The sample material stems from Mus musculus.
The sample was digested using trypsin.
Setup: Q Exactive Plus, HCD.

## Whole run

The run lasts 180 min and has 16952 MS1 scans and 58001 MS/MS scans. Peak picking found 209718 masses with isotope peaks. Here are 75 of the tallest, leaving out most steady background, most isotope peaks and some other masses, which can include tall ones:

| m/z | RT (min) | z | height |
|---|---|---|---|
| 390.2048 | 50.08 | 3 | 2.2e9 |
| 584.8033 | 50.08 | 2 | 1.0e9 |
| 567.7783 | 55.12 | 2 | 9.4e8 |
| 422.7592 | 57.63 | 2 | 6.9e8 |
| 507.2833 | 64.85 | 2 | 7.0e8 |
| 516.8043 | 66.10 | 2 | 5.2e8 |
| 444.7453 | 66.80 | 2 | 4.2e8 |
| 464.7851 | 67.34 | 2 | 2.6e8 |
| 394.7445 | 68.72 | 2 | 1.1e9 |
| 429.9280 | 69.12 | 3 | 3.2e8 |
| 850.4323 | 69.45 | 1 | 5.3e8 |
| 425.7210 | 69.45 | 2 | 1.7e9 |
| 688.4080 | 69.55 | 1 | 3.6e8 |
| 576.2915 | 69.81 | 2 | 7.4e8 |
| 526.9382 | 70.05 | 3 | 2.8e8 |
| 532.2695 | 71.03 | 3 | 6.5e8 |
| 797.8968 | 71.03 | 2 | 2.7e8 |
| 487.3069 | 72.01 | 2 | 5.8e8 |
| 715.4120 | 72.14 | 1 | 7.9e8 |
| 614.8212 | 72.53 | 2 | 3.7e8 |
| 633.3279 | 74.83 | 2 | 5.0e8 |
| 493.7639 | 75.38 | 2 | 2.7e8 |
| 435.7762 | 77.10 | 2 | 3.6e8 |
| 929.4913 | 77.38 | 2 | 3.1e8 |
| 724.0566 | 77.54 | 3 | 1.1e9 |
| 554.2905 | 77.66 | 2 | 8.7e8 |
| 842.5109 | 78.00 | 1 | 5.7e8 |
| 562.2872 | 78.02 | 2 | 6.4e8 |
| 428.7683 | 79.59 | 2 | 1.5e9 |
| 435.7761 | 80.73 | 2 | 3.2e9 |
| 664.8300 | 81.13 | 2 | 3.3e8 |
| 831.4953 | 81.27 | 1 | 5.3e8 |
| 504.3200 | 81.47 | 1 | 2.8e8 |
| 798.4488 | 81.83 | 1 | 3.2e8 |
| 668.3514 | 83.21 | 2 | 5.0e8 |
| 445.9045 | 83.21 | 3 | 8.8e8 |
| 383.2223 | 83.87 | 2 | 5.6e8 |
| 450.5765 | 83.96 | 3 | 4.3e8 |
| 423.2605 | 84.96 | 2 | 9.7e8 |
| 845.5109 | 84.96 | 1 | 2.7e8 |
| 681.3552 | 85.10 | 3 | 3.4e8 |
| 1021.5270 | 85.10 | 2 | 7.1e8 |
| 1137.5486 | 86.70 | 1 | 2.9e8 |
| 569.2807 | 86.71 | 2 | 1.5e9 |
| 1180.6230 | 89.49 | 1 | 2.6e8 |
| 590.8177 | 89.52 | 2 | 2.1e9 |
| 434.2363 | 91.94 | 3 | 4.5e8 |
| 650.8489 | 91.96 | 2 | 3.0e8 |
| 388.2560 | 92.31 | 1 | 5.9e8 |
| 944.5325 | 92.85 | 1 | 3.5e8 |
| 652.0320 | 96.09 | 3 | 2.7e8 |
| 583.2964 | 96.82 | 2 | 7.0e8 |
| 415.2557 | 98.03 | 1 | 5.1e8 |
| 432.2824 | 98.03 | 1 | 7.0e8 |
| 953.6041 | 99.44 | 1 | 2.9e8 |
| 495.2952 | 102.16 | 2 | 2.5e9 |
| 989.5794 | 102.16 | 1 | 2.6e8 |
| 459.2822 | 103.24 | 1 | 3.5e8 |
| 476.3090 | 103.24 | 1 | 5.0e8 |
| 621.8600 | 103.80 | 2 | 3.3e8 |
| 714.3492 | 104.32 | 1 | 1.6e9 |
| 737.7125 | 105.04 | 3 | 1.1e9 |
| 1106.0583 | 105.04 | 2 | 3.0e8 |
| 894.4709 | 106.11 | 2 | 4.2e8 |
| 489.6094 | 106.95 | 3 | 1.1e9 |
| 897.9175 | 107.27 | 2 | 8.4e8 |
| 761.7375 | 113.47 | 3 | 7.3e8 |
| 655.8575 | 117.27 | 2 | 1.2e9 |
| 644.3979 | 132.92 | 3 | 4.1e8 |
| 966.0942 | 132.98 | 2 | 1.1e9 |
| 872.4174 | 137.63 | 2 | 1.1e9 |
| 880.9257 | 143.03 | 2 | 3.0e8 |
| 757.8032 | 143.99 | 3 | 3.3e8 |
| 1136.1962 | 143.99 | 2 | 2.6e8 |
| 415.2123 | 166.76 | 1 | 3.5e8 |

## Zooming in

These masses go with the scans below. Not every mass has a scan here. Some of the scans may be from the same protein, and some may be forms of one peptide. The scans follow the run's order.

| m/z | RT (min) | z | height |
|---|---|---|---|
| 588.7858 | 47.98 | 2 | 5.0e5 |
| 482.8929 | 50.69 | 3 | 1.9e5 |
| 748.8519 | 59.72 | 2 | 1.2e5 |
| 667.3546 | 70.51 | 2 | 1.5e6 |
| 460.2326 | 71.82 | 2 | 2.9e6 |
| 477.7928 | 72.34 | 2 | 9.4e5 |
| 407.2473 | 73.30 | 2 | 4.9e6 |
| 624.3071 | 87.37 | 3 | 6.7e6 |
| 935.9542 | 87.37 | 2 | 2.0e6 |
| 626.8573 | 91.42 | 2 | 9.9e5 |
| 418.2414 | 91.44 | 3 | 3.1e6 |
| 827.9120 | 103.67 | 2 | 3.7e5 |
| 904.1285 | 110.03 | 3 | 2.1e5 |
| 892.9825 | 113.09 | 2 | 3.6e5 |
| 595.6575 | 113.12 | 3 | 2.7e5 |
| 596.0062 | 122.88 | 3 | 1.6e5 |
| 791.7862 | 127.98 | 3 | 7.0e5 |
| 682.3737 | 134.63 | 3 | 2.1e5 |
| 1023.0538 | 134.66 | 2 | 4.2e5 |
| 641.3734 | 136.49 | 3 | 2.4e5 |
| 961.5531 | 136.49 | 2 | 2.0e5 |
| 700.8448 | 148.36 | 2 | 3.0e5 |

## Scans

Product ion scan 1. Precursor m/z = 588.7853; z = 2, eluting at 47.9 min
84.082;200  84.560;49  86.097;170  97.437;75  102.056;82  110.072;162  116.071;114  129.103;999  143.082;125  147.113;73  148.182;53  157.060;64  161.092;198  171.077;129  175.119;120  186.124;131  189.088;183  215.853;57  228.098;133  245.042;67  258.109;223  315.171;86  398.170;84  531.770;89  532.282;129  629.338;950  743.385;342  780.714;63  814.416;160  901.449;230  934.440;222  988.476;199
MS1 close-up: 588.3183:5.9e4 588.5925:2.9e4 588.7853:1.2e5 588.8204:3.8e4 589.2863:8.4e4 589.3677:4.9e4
First choice: STSSANPGNSVR
Conf.: very high, 99%
Ions assigned: 161.092 -> a2, 171.077 -> b2-H2O, 175.119 -> y1, 189.088 -> b2, 258.109 -> b3-H2O, 315.171 -> y6²⁺, 532.282 -> y5, 629.338 -> y6, 743.385 -> y7, 814.416 -> y8, 901.449 -> y9, 988.476 -> y10

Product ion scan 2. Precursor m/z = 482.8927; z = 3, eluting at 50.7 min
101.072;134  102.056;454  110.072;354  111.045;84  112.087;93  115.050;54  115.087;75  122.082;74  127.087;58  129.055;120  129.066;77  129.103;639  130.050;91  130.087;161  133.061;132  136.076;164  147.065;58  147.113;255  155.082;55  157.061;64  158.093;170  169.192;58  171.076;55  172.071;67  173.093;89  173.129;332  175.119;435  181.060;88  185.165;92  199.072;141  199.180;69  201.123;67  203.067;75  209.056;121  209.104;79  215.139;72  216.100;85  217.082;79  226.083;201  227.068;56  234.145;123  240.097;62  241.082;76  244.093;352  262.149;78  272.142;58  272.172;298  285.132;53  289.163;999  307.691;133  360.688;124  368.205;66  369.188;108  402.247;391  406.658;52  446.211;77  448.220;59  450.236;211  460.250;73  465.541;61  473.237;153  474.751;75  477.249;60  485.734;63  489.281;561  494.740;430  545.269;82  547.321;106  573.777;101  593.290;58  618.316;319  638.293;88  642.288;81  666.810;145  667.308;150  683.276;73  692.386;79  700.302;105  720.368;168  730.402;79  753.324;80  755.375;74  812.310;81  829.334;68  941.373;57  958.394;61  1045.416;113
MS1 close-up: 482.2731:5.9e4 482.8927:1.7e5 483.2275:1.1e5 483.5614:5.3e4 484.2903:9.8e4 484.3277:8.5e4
First choice: NGERQDEESLGGR
Conf.: very high, 99%
Ions assigned: 101.072 -> Q immonium, 102.056 -> E immonium, 112.087 -> R-NH3 immonium, 158.093 -> y1-NH3, 172.071 -> b2, 175.119 -> y1, 289.163 -> y3, 402.247 -> y4, 406.658 -> b7-NH3²⁺, 489.281 -> y5, 573.777 -> y10²⁺, 618.316 -> y6, 638.293 -> y11²⁺, 666.810 -> y12²⁺, 667.308 -> y12²⁺ 13C, 683.276 -> b6-NH3, 700.302 -> b6, 812.310 -> b7-NH3, 829.334 -> b7, 941.373 -> b8-NH3, 958.394 -> b8, 1045.416 -> b9

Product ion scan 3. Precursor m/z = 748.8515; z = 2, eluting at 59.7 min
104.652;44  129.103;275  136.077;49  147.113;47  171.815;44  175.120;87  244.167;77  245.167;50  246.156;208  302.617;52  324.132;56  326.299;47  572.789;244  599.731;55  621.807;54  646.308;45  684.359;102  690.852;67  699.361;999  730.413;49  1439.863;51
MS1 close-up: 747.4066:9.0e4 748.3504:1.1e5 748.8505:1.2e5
First choice: not identified

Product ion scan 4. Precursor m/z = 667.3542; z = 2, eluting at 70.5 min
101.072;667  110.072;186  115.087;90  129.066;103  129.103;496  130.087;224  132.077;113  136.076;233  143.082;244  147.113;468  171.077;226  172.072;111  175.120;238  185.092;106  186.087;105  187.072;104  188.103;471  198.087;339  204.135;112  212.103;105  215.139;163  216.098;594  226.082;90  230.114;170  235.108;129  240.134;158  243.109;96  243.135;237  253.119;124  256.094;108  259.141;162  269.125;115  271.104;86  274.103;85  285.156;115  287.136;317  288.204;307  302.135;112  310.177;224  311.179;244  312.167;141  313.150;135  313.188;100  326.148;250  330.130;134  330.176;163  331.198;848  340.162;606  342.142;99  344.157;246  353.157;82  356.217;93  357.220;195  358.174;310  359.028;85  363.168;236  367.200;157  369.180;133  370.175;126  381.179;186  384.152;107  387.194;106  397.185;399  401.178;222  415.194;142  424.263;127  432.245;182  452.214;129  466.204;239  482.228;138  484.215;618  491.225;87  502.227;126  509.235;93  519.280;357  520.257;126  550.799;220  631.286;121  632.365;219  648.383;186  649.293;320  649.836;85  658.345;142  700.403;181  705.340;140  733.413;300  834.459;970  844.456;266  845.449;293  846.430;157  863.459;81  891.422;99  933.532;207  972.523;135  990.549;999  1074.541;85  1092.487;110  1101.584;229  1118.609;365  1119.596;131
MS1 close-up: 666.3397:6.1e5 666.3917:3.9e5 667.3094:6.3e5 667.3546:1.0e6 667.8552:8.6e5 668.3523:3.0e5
First choice: NTQGVTTISTPSK
Conf.: very high, 99%
Ions assigned: 101.072 -> Q immonium, 129.103 -> y1-H2O, 130.087 -> y1-NH3, 147.113 -> y1, 188.103 -> a2, 198.087 -> b2-H2O, 216.098 -> b2, 269.125 -> int. TQG-H2O, 285.156 -> int. QGV, 287.136 -> int. TQG, 313.188 -> y3-H2O, 326.148 -> b3-H2O, 331.198 -> y3, 344.157 -> b3, 384.152 -> b4-NH3, 401.178 -> b4, 432.245 -> y4, 519.280 -> y5, 550.799 -> y11-H2O²⁺, 632.365 -> y6, 658.345 -> parent-H2O²⁺, 733.413 -> y7, 834.459 -> y8, 933.532 -> y9, 990.549 -> y10, 1101.584 -> y11-NH3, 1118.609 -> y11

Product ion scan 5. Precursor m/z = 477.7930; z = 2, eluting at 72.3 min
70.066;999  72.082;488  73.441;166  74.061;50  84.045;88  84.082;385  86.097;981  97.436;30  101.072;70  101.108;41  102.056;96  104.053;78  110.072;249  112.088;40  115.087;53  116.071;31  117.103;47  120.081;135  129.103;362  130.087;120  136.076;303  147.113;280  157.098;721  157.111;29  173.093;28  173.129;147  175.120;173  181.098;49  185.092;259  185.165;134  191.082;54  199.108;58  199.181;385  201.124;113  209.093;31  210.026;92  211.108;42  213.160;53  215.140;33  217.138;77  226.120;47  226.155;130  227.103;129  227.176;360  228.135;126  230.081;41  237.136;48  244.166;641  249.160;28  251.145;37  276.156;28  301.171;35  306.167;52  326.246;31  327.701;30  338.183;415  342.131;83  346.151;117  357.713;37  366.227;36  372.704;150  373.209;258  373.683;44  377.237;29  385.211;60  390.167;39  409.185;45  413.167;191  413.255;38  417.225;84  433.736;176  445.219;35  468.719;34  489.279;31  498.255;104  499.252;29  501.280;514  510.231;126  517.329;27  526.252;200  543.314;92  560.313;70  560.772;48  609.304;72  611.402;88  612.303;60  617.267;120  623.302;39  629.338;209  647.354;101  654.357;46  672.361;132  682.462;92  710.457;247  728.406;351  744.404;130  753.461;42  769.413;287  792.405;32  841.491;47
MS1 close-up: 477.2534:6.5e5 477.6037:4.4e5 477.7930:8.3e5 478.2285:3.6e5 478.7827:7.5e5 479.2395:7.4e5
First choice: LLVQPTQR
Conf.: high, 95%
Ions assigned: 70.066 -> P immonium, 72.082 -> V immonium, 74.061 -> T immonium, 84.045 -> Q-NH3 immonium, 86.097 -> L/I immonium, 101.072 -> Q immonium, 112.088 -> R-NH3 immonium, 157.111 -> y1-H2O, 175.120 -> y1, 199.181 -> a2, 227.176 -> b2, 251.145 -> y4²⁺, 306.167 -> y5-H2O²⁺, 326.246 -> b3, 501.280 -> y4, 629.338 -> y5, 728.406 -> y6, 841.491 -> y7

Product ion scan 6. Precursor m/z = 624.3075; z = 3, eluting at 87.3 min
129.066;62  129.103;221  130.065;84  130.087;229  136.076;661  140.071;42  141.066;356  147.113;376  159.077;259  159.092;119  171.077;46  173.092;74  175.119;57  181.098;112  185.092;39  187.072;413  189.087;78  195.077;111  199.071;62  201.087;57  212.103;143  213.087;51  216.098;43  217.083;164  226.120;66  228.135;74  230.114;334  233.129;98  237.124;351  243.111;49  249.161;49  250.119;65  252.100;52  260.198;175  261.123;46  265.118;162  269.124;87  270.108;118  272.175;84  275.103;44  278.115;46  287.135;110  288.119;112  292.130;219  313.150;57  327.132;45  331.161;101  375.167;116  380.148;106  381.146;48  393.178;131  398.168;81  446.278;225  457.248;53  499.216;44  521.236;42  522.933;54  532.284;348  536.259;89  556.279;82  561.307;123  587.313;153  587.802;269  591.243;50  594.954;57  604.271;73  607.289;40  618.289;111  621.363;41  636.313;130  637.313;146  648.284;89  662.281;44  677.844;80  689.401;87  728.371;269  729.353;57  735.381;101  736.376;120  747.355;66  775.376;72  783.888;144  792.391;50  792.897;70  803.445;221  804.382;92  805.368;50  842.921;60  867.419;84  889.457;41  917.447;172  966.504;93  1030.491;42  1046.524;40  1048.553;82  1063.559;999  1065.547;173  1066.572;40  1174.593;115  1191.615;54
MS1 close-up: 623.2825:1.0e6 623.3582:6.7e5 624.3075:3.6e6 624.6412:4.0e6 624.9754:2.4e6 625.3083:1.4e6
First choice: ADTQTYQPYNKDWIK
Conf.: very high, 99%
Ions assigned: 129.103 -> y1-H2O, 130.087 -> y1-NH3, 136.076 -> Y immonium, 147.113 -> y1, 159.077 -> a2, 159.092 -> W immonium, 187.072 -> b2, 189.087 -> int. DT-CO, 199.071 -> int. DT-H2O, 212.103 -> int. TQ-H2O, 217.083 -> int. DT, 226.120 -> int. QP, 230.114 -> int. TQ, 233.129 -> int. PY-CO, 237.124 -> int. TY-CO, 250.119 -> int. YN-CO, 260.198 -> y2, 261.123 -> int. PY, 265.118 -> int. TY, 270.108 -> b3-H2O, 278.115 -> int. YN, 288.119 -> b3, 292.130 -> int. YQ, 313.150 -> int. TQT-H2O, 331.161 -> int. TQT, 375.167 -> int. PYN, 393.178 -> int. QTY, 398.168 -> b4-H2O, 446.278 -> y3, 499.216 -> b5-H2O, 521.236 -> int. QTYQ, 532.284 -> y8²⁺, 561.307 -> y4, 587.313 -> y9-H2O²⁺, 587.802 -> y9-NH3²⁺, 618.289 -> int. PYNKD, 662.281 -> b6-H2O, 677.844 -> y10²⁺, 689.401 -> y5, 728.371 -> y11²⁺, 783.888 -> y12-NH3²⁺, 792.391 -> y12²⁺, 792.897 -> y12²⁺ 13C, 803.445 -> y6, 842.921 -> y13²⁺, 966.504 -> y7, 1046.524 -> y8-NH3, 1063.559 -> y8, 1174.593 -> y9-NH3, 1191.615 -> y9

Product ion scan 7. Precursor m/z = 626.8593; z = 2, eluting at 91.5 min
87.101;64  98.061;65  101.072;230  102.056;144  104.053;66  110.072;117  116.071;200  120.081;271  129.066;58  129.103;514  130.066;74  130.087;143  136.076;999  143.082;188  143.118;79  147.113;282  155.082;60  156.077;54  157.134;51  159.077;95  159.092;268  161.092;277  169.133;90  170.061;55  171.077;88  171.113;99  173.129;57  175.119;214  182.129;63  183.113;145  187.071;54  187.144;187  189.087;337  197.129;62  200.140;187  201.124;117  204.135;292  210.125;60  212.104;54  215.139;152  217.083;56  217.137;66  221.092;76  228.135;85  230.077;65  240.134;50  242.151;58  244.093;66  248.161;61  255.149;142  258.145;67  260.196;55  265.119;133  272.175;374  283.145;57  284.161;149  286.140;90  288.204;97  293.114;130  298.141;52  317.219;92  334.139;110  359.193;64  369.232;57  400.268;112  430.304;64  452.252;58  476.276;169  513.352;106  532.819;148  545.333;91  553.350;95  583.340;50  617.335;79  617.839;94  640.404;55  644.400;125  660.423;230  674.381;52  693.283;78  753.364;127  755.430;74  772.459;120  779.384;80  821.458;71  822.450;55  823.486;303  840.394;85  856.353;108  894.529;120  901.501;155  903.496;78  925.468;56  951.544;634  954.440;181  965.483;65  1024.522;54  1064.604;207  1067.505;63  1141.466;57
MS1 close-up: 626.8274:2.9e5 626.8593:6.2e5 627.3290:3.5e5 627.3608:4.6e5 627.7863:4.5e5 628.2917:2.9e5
First choice: STIGAYFLKPR
Conf.: very high, 99%
Ions assigned: 120.081 -> F immonium, 136.076 -> Y immonium, 161.092 -> a2, 171.077 -> b2-H2O, 175.119 -> y1, 189.087 -> b2, 242.151 -> int. IGA, 255.149 -> y2-NH3, 272.175 -> y2, 284.161 -> b3-H2O, 359.193 -> b4, 400.268 -> y3, 476.276 -> y8²⁺, 513.352 -> y4, 532.819 -> y9²⁺, 583.340 -> y10²⁺, 660.423 -> y5, 823.486 -> y6, 894.529 -> y7, 951.544 -> y8

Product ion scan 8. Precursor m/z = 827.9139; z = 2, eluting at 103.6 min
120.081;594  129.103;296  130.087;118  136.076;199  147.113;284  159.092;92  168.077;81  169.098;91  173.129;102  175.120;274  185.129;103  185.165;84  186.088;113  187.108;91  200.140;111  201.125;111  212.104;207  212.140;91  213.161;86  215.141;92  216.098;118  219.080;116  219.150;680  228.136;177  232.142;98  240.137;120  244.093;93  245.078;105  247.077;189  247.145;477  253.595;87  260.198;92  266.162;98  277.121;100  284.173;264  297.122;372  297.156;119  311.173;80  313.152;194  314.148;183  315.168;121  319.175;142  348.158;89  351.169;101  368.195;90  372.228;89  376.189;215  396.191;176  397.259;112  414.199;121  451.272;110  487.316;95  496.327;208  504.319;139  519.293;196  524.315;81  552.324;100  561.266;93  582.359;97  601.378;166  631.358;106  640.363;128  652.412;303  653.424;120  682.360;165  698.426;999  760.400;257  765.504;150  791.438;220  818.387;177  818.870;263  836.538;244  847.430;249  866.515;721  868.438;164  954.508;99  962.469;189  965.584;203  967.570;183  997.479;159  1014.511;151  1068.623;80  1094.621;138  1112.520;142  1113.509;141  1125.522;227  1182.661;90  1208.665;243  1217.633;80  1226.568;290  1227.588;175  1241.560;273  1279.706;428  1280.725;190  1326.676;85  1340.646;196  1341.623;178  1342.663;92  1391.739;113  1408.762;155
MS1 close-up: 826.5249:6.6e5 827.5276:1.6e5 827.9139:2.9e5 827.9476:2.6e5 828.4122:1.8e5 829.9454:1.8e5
First choice: MDEPNTTPAPPPFLK
Conf.: very high, 99%
Ions assigned: 120.081 -> F immonium, 129.103 -> y1-H2O, 130.087 -> y1-NH3, 147.113 -> y1, 219.080 -> a2, 247.077 -> b2, 260.198 -> y2, 313.152 -> int. PNT, 414.199 -> int. PNTT, 504.319 -> y4, 552.324 -> int. PPPFL, 601.378 -> y5, 631.358 -> y12-H2O²⁺, 640.363 -> y12²⁺, 698.426 -> y6, 866.515 -> y8, 967.570 -> y9, 1068.623 -> y10, 1182.661 -> y11, 1279.706 -> y12, 1391.739 -> y13-NH3, 1408.762 -> y13

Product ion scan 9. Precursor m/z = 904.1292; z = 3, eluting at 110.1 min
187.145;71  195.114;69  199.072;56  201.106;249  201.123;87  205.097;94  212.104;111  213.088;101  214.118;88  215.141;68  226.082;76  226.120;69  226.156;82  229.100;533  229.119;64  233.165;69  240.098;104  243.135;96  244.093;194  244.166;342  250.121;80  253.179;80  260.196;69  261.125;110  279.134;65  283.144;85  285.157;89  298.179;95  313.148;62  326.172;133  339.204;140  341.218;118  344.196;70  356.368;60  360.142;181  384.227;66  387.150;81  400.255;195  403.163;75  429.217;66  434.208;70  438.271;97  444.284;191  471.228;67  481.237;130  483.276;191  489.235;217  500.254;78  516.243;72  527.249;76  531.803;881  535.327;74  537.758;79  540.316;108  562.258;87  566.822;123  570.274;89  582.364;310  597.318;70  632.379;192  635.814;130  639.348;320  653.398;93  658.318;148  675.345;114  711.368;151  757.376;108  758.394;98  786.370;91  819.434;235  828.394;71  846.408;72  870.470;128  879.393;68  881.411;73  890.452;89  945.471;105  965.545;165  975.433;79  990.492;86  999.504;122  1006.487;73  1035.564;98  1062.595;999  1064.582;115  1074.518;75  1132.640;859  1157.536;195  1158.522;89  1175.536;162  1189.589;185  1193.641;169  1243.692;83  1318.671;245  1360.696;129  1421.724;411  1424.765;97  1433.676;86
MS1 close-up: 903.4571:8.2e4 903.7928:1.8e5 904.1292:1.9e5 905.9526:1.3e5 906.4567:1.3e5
First choice: no peptide assigned

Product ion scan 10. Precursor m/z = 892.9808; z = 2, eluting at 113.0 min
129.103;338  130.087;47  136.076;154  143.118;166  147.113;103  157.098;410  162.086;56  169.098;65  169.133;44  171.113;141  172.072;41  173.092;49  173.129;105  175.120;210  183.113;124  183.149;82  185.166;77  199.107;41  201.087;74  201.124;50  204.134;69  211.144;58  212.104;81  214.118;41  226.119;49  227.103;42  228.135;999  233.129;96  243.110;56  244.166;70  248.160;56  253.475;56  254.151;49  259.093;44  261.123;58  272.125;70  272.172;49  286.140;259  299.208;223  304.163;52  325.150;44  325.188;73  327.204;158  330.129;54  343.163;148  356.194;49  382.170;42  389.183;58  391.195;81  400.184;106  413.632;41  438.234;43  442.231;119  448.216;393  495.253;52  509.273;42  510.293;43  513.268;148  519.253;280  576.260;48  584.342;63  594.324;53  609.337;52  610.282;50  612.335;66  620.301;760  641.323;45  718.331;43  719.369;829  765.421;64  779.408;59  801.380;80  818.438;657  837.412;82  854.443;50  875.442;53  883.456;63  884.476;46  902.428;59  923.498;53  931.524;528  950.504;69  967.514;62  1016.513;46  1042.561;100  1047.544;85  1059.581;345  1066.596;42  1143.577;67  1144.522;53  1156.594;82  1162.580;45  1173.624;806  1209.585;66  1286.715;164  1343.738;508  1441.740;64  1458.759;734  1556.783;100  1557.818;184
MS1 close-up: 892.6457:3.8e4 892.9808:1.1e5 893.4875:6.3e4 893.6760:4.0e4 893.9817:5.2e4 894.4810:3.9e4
First choice: GVAVDGLNQLVVTAGSER
Conf.: very high, 99%
Ions assigned: 129.103 -> a2, 143.118 -> int. VA-CO, 157.098 -> b2, 171.113 -> int. VA, 173.092 -> int. TA, 173.129 -> int. VT-CO, 175.120 -> y1, 183.113 -> int. VT-H2O, 201.124 -> int. VT, 228.135 -> b3, 243.110 -> int. NQ, 272.125 -> int. VDG, 286.140 -> int. AVD, 299.208 -> a4, 304.163 -> y2, 327.204 -> b4, 343.163 -> int. AVDG, 356.194 -> int. LNQ, 391.195 -> y3, 400.184 -> int. DGLN, 442.231 -> b5, 448.216 -> y4, 519.253 -> y5, 584.342 -> a7, 594.324 -> b7-H2O, 612.335 -> b7, 620.301 -> y6, 719.369 -> y7, 818.438 -> y8, 837.412 -> b9-NH3, 854.443 -> b9, 884.476 -> parent-NH3²⁺, 931.524 -> y9, 950.504 -> b10-NH3, 1042.561 -> y10-NH3, 1059.581 -> y10, 1066.596 -> b11, 1156.594 -> y11-NH3, 1173.624 -> y11, 1286.715 -> y12, 1343.738 -> y13, 1441.740 -> y14-NH3, 1458.759 -> y14, 1557.818 -> y15

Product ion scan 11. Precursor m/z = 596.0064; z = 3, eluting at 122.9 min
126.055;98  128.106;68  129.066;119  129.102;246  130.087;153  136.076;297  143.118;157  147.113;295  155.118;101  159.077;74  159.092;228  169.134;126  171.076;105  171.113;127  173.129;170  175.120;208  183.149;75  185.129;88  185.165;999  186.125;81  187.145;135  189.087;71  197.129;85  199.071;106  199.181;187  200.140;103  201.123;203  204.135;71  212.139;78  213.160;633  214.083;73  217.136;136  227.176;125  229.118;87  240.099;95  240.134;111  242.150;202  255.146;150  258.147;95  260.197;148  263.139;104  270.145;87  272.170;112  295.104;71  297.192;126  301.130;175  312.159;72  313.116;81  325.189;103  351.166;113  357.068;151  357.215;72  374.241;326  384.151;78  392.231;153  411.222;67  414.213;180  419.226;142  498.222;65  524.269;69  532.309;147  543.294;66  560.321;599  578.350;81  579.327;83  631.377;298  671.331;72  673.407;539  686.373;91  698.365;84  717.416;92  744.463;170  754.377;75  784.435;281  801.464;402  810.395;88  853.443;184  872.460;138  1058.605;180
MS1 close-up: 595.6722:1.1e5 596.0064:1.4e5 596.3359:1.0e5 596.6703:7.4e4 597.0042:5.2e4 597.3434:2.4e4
First choice: VLLGSEQGSLQLWNIK as its M+1 isotope
Conf.: very high, 98%
Ions assigned: 129.102 -> y1-H2O, 130.087 -> y1-NH3, 143.118 -> int. LG-CO, 147.113 -> y1, 159.092 -> W immonium, 171.113 -> int. LG, 173.129 -> int. SL-CO, 185.165 -> a2, 199.181 -> int. LL-CO, 201.123 -> int. SL, 213.160 -> b2, 227.176 -> int. LL, 240.134 -> int. LGS-H2O, 242.150 -> int. LQ, 258.147 -> int. LGS, 260.197 -> y2, 301.130 -> int. WN, 357.215 -> y3-NH3, 374.241 -> y3, 414.213 -> int. LWN, 543.294 -> y4-NH3, 560.321 -> y4, 673.407 -> y5, 801.464 -> y6, 853.443 -> b9-H2O, 1058.605 -> y9

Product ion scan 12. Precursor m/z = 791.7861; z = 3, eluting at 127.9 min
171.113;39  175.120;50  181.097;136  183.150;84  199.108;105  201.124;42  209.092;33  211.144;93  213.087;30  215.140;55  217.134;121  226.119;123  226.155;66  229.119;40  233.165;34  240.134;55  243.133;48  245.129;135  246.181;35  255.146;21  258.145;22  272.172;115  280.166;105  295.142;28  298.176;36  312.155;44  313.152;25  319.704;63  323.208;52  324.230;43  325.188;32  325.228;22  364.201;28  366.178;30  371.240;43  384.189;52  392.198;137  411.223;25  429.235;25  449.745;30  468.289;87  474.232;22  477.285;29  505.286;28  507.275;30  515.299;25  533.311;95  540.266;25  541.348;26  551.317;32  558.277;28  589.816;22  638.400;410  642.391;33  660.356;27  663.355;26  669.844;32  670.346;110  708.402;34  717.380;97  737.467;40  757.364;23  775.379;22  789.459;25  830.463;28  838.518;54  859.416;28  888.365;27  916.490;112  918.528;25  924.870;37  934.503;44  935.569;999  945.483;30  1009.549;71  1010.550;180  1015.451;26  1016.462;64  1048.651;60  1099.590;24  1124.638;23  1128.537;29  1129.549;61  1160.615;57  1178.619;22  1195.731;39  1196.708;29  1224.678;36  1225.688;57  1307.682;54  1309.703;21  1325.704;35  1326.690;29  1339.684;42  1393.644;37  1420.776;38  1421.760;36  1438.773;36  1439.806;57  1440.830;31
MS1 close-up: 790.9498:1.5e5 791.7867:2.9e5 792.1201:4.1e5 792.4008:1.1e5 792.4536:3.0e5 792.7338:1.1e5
First choice: EPPKVPQSAPFFIPTVPGLVPR
Conf.: very high, 99%
Ions assigned: 171.113 -> int. GL, 175.120 -> y1, 183.150 -> int. IP-CO, 199.108 -> a2, 201.124 -> int. TV, 209.092 -> b2-H2O, 211.144 -> int. IP, 217.134 -> int. PF-CO, 226.119 -> int. PQ, 226.155 -> int. PK, 245.129 -> int. PF, 255.146 -> y2-NH3, 272.172 -> y2, 280.166 -> int. PTV-H2O, 295.142 -> int. PQS-H2O, 298.176 -> int. PTV, 313.152 -> int. PQS, 319.704 -> y6²⁺, 323.208 -> int. PPK, 325.188 -> int. VPQ, 371.240 -> y3, 384.189 -> int. PQSA, 392.198 -> int. PFF, 468.289 -> y9²⁺, 505.286 -> int. PFFI, 507.275 -> b10-H2O²⁺, 533.311 -> b5-H2O, 541.348 -> y5, 551.317 -> b5, 589.816 -> b11²⁺, 638.400 -> y6, 663.355 -> b12²⁺, 737.467 -> y7, 838.518 -> y8, 916.490 -> b9-H2O, 934.503 -> b9, 935.569 -> y9, 1048.651 -> y10, 1160.615 -> b11-H2O, 1178.619 -> b11, 1195.731 -> y11, 1307.682 -> b12-H2O, 1325.704 -> b12, 1420.776 -> b13-H2O, 1421.760 -> b13-NH3, 1438.773 -> b13

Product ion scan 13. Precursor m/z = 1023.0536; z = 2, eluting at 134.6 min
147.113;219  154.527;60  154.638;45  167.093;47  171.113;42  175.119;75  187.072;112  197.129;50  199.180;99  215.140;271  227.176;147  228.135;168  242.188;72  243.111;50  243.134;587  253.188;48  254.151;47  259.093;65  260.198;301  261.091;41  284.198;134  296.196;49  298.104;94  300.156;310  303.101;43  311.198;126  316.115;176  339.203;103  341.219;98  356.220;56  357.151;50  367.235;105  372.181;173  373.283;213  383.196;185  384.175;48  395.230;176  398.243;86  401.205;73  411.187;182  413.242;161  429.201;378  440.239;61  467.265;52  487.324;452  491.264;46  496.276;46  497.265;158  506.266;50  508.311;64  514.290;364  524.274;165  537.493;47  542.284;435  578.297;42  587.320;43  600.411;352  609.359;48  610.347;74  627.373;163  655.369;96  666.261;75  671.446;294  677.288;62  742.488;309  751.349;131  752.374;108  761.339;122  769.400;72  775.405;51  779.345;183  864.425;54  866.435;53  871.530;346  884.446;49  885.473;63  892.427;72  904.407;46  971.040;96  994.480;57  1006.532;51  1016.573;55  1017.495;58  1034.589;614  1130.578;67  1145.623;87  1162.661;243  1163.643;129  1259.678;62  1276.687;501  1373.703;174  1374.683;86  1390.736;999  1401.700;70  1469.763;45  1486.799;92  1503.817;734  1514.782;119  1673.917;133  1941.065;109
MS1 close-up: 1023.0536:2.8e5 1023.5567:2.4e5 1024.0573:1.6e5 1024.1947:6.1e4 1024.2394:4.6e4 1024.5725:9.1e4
First choice: LEEGLLNNQYEAALNLLK
Conf.: very high, 99%
Ions assigned: 147.113 -> y1, 171.113 -> int. GL, 187.072 -> int. EG, 199.180 -> int. LL-CO, 215.140 -> a2, 227.176 -> int. LL, 228.135 -> int. LN, 242.188 -> y2-H2O, 243.111 -> int. NQ, 243.134 -> b2, 259.093 -> int. EE, 260.198 -> y2, 284.198 -> int. GLL, 298.104 -> int. EEG-H2O, 300.156 -> int. EGL, 316.115 -> int. EEG, 341.219 -> int. LLN, 357.151 -> int. NNQ, 372.181 -> b3, 373.283 -> y3, 398.243 -> int. GLLN, 401.205 -> a4, 411.187 -> b4-H2O, 413.242 -> int. EGLL, 429.201 -> b4, 487.324 -> y4, 514.290 -> a5, 524.274 -> b5-H2O, 542.284 -> b5, 600.411 -> y5, 627.373 -> a6, 655.369 -> b6, 671.446 -> y6, 742.488 -> y7, 752.374 -> b7-NH3, 769.400 -> b7, 866.435 -> b8-NH3, 871.530 -> y8, 994.480 -> b9-NH3, 1016.573 -> y9-H2O, 1034.589 -> y9, 1145.623 -> y10-NH3, 1162.661 -> y10, 1259.678 -> y11-NH3, 1276.687 -> y11, 1373.703 -> y12-NH3, 1390.736 -> y12, 1486.799 -> y13-NH3, 1503.817 -> y13, 1673.917 -> y15

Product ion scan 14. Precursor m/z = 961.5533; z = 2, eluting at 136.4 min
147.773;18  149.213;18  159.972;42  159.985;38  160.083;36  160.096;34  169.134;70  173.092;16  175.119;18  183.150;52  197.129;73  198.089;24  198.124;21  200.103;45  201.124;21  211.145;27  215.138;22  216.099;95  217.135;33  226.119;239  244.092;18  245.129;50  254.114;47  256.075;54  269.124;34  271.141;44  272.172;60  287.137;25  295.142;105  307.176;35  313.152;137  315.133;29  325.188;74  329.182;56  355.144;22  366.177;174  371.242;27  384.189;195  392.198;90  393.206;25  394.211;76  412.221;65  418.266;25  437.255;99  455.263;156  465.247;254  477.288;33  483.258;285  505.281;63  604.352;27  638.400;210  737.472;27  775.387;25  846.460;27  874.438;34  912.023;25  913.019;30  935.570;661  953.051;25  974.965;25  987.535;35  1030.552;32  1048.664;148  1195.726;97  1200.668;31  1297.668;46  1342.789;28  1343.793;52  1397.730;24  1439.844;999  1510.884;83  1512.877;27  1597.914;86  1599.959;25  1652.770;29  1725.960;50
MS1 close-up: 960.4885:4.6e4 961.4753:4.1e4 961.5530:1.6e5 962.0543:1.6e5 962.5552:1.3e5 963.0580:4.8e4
Compared with scan 12, this peptide measures about 451.24 Da lighter. Shared peaks include scan 12's y1, y2, y3, y6, y7, y9, y10 and y11. Moved by the same mass: that scan's b9 to 483.258 (b5 here), b13 to 987.535 (b9 here).
First choice: VPQSAPFFIPTVPGLVPR
Conf.: very high, 99%
Ions assigned: 169.134 -> a2, 175.119 -> y1, 183.150 -> int. IP-CO, 197.129 -> b2, 198.089 -> int. QS-H2O, 198.124 -> int. PQ-CO, 201.124 -> int. TV, 211.145 -> int. IP, 216.099 -> int. QS, 217.135 -> int. PF-CO, 226.119 -> int. PQ, 245.129 -> int. PF, 269.124 -> int. QSA-H2O, 272.172 -> y2, 287.137 -> int. QSA, 295.142 -> int. PQS-H2O, 307.176 -> b3-H2O, 313.152 -> int. PQS, 325.188 -> b3, 371.242 -> y3, 384.189 -> int. PQSA, 392.198 -> int. PFF, 394.211 -> b4-H2O, 412.221 -> b4, 455.263 -> a5, 465.247 -> b5-H2O, 483.258 -> b5, 505.281 -> int. PFFI, 638.400 -> y6, 737.472 -> y7, 912.023 -> y17²⁺, 935.570 -> y9, 987.535 -> b9, 1048.664 -> y10, 1195.726 -> y11, 1342.789 -> y12, 1439.844 -> y13, 1510.884 -> y14, 1597.914 -> y15, 1725.960 -> y16

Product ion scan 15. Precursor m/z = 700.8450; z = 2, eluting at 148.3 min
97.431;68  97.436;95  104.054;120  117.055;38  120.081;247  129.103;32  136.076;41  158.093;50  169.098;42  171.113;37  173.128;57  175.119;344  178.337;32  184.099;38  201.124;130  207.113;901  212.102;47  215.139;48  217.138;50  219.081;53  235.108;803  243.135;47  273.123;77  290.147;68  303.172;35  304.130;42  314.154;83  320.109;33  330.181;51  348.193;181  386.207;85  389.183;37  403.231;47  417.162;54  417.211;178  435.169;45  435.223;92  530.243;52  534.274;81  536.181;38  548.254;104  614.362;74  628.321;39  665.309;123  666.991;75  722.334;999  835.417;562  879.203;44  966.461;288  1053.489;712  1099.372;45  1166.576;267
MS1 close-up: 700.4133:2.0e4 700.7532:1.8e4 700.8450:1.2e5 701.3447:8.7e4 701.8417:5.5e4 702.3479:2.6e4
First choice: SFLSMIGMMLDR
Conf.: very high, 99%
Ions assigned: 104.054 -> M immonium, 120.081 -> F immonium, 158.093 -> y1-NH3, 171.113 -> int. IG, 173.128 -> int. LS-CO, 175.119 -> y1, 201.124 -> int. LS, 207.113 -> a2, 219.081 -> int. SM, 235.108 -> b2, 273.123 -> y2-NH3, 290.147 -> y2, 320.109 -> int. GMM, 330.181 -> b3-H2O, 348.193 -> b3, 386.207 -> y3-NH3, 389.183 -> int. SMIG, 403.231 -> y3, 417.211 -> b4-H2O, 435.223 -> b4, 534.274 -> y4, 548.254 -> b5-H2O, 665.309 -> y5, 722.334 -> y6, 835.417 -> y7, 966.461 -> y8, 1053.489 -> y9, 1166.576 -> y10

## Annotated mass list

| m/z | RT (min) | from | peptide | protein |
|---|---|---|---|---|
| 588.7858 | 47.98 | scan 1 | STSSANPGNSVR | Kif2c |
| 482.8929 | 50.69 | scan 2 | NGERQDEESLGGR | Ints2 |
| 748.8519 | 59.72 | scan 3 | unassigned | - |
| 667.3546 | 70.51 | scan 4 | NTQGVTTISTPSK | Ints2 |
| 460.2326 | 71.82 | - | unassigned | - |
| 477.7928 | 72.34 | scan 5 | LLVQPTQR | a variant or close relative of Erh |
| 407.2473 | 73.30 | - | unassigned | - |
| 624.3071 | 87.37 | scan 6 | ADTQTYQPYNKDWIK | Erh |
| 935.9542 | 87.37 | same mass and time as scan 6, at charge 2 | ADTQTYQPYNKDWIK | Erh |
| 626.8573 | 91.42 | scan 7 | STIGAYFLKPR | Wdr36 |
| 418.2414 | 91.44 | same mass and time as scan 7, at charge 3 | STIGAYFLKPR | Wdr36 |
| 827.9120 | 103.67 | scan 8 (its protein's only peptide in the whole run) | MDEPNTTPAPPPFLK | Zmat1 (rests on one peptide) |
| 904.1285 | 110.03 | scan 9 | unassigned | - |
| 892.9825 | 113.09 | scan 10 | GVAVDGLNQLVVTAGSER | Wdr36 |
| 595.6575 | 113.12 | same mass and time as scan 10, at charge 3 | GVAVDGLNQLVVTAGSER | Wdr36 |
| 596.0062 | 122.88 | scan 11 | VLLGSEQGSLQLWNIK as its M+1 isotope | Wdr36 |
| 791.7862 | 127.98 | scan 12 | EPPKVPQSAPFFIPTVPGLVPR | Wdr36 |
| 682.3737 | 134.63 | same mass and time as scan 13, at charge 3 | LEEGLLNNQYEAALNLLK | Wdr36 |
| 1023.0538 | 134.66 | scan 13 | LEEGLLNNQYEAALNLLK | Wdr36 |
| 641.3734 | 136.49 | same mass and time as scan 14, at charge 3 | VPQSAPFFIPTVPGLVPR | Wdr36 |
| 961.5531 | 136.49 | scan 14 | VPQSAPFFIPTVPGLVPR | Wdr36 |
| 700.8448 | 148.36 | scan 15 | SFLSMIGMMLDR | Wdr36 |

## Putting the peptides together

- Scans 2 and 4: 2 peptides of Integrator complex subunit 2 (Ints2, Q80UK8). These scans cover residues 225-237 and 959-971 of its 1198 residues.
- Scans 5 and 6: 2 peptides of Enhancer of rudimentary homolog (Erh, P84089) or of its close relatives.
- Scans 7, 10, 11, 12, 13, 14 and 15: 7 peptides of WD repeat domain 36 (Wdr36, Q3TAQ9). These scans cover residues 167-182, 425-435, 492-509, 727-748, 779-796 and 823-834 of its 899 residues.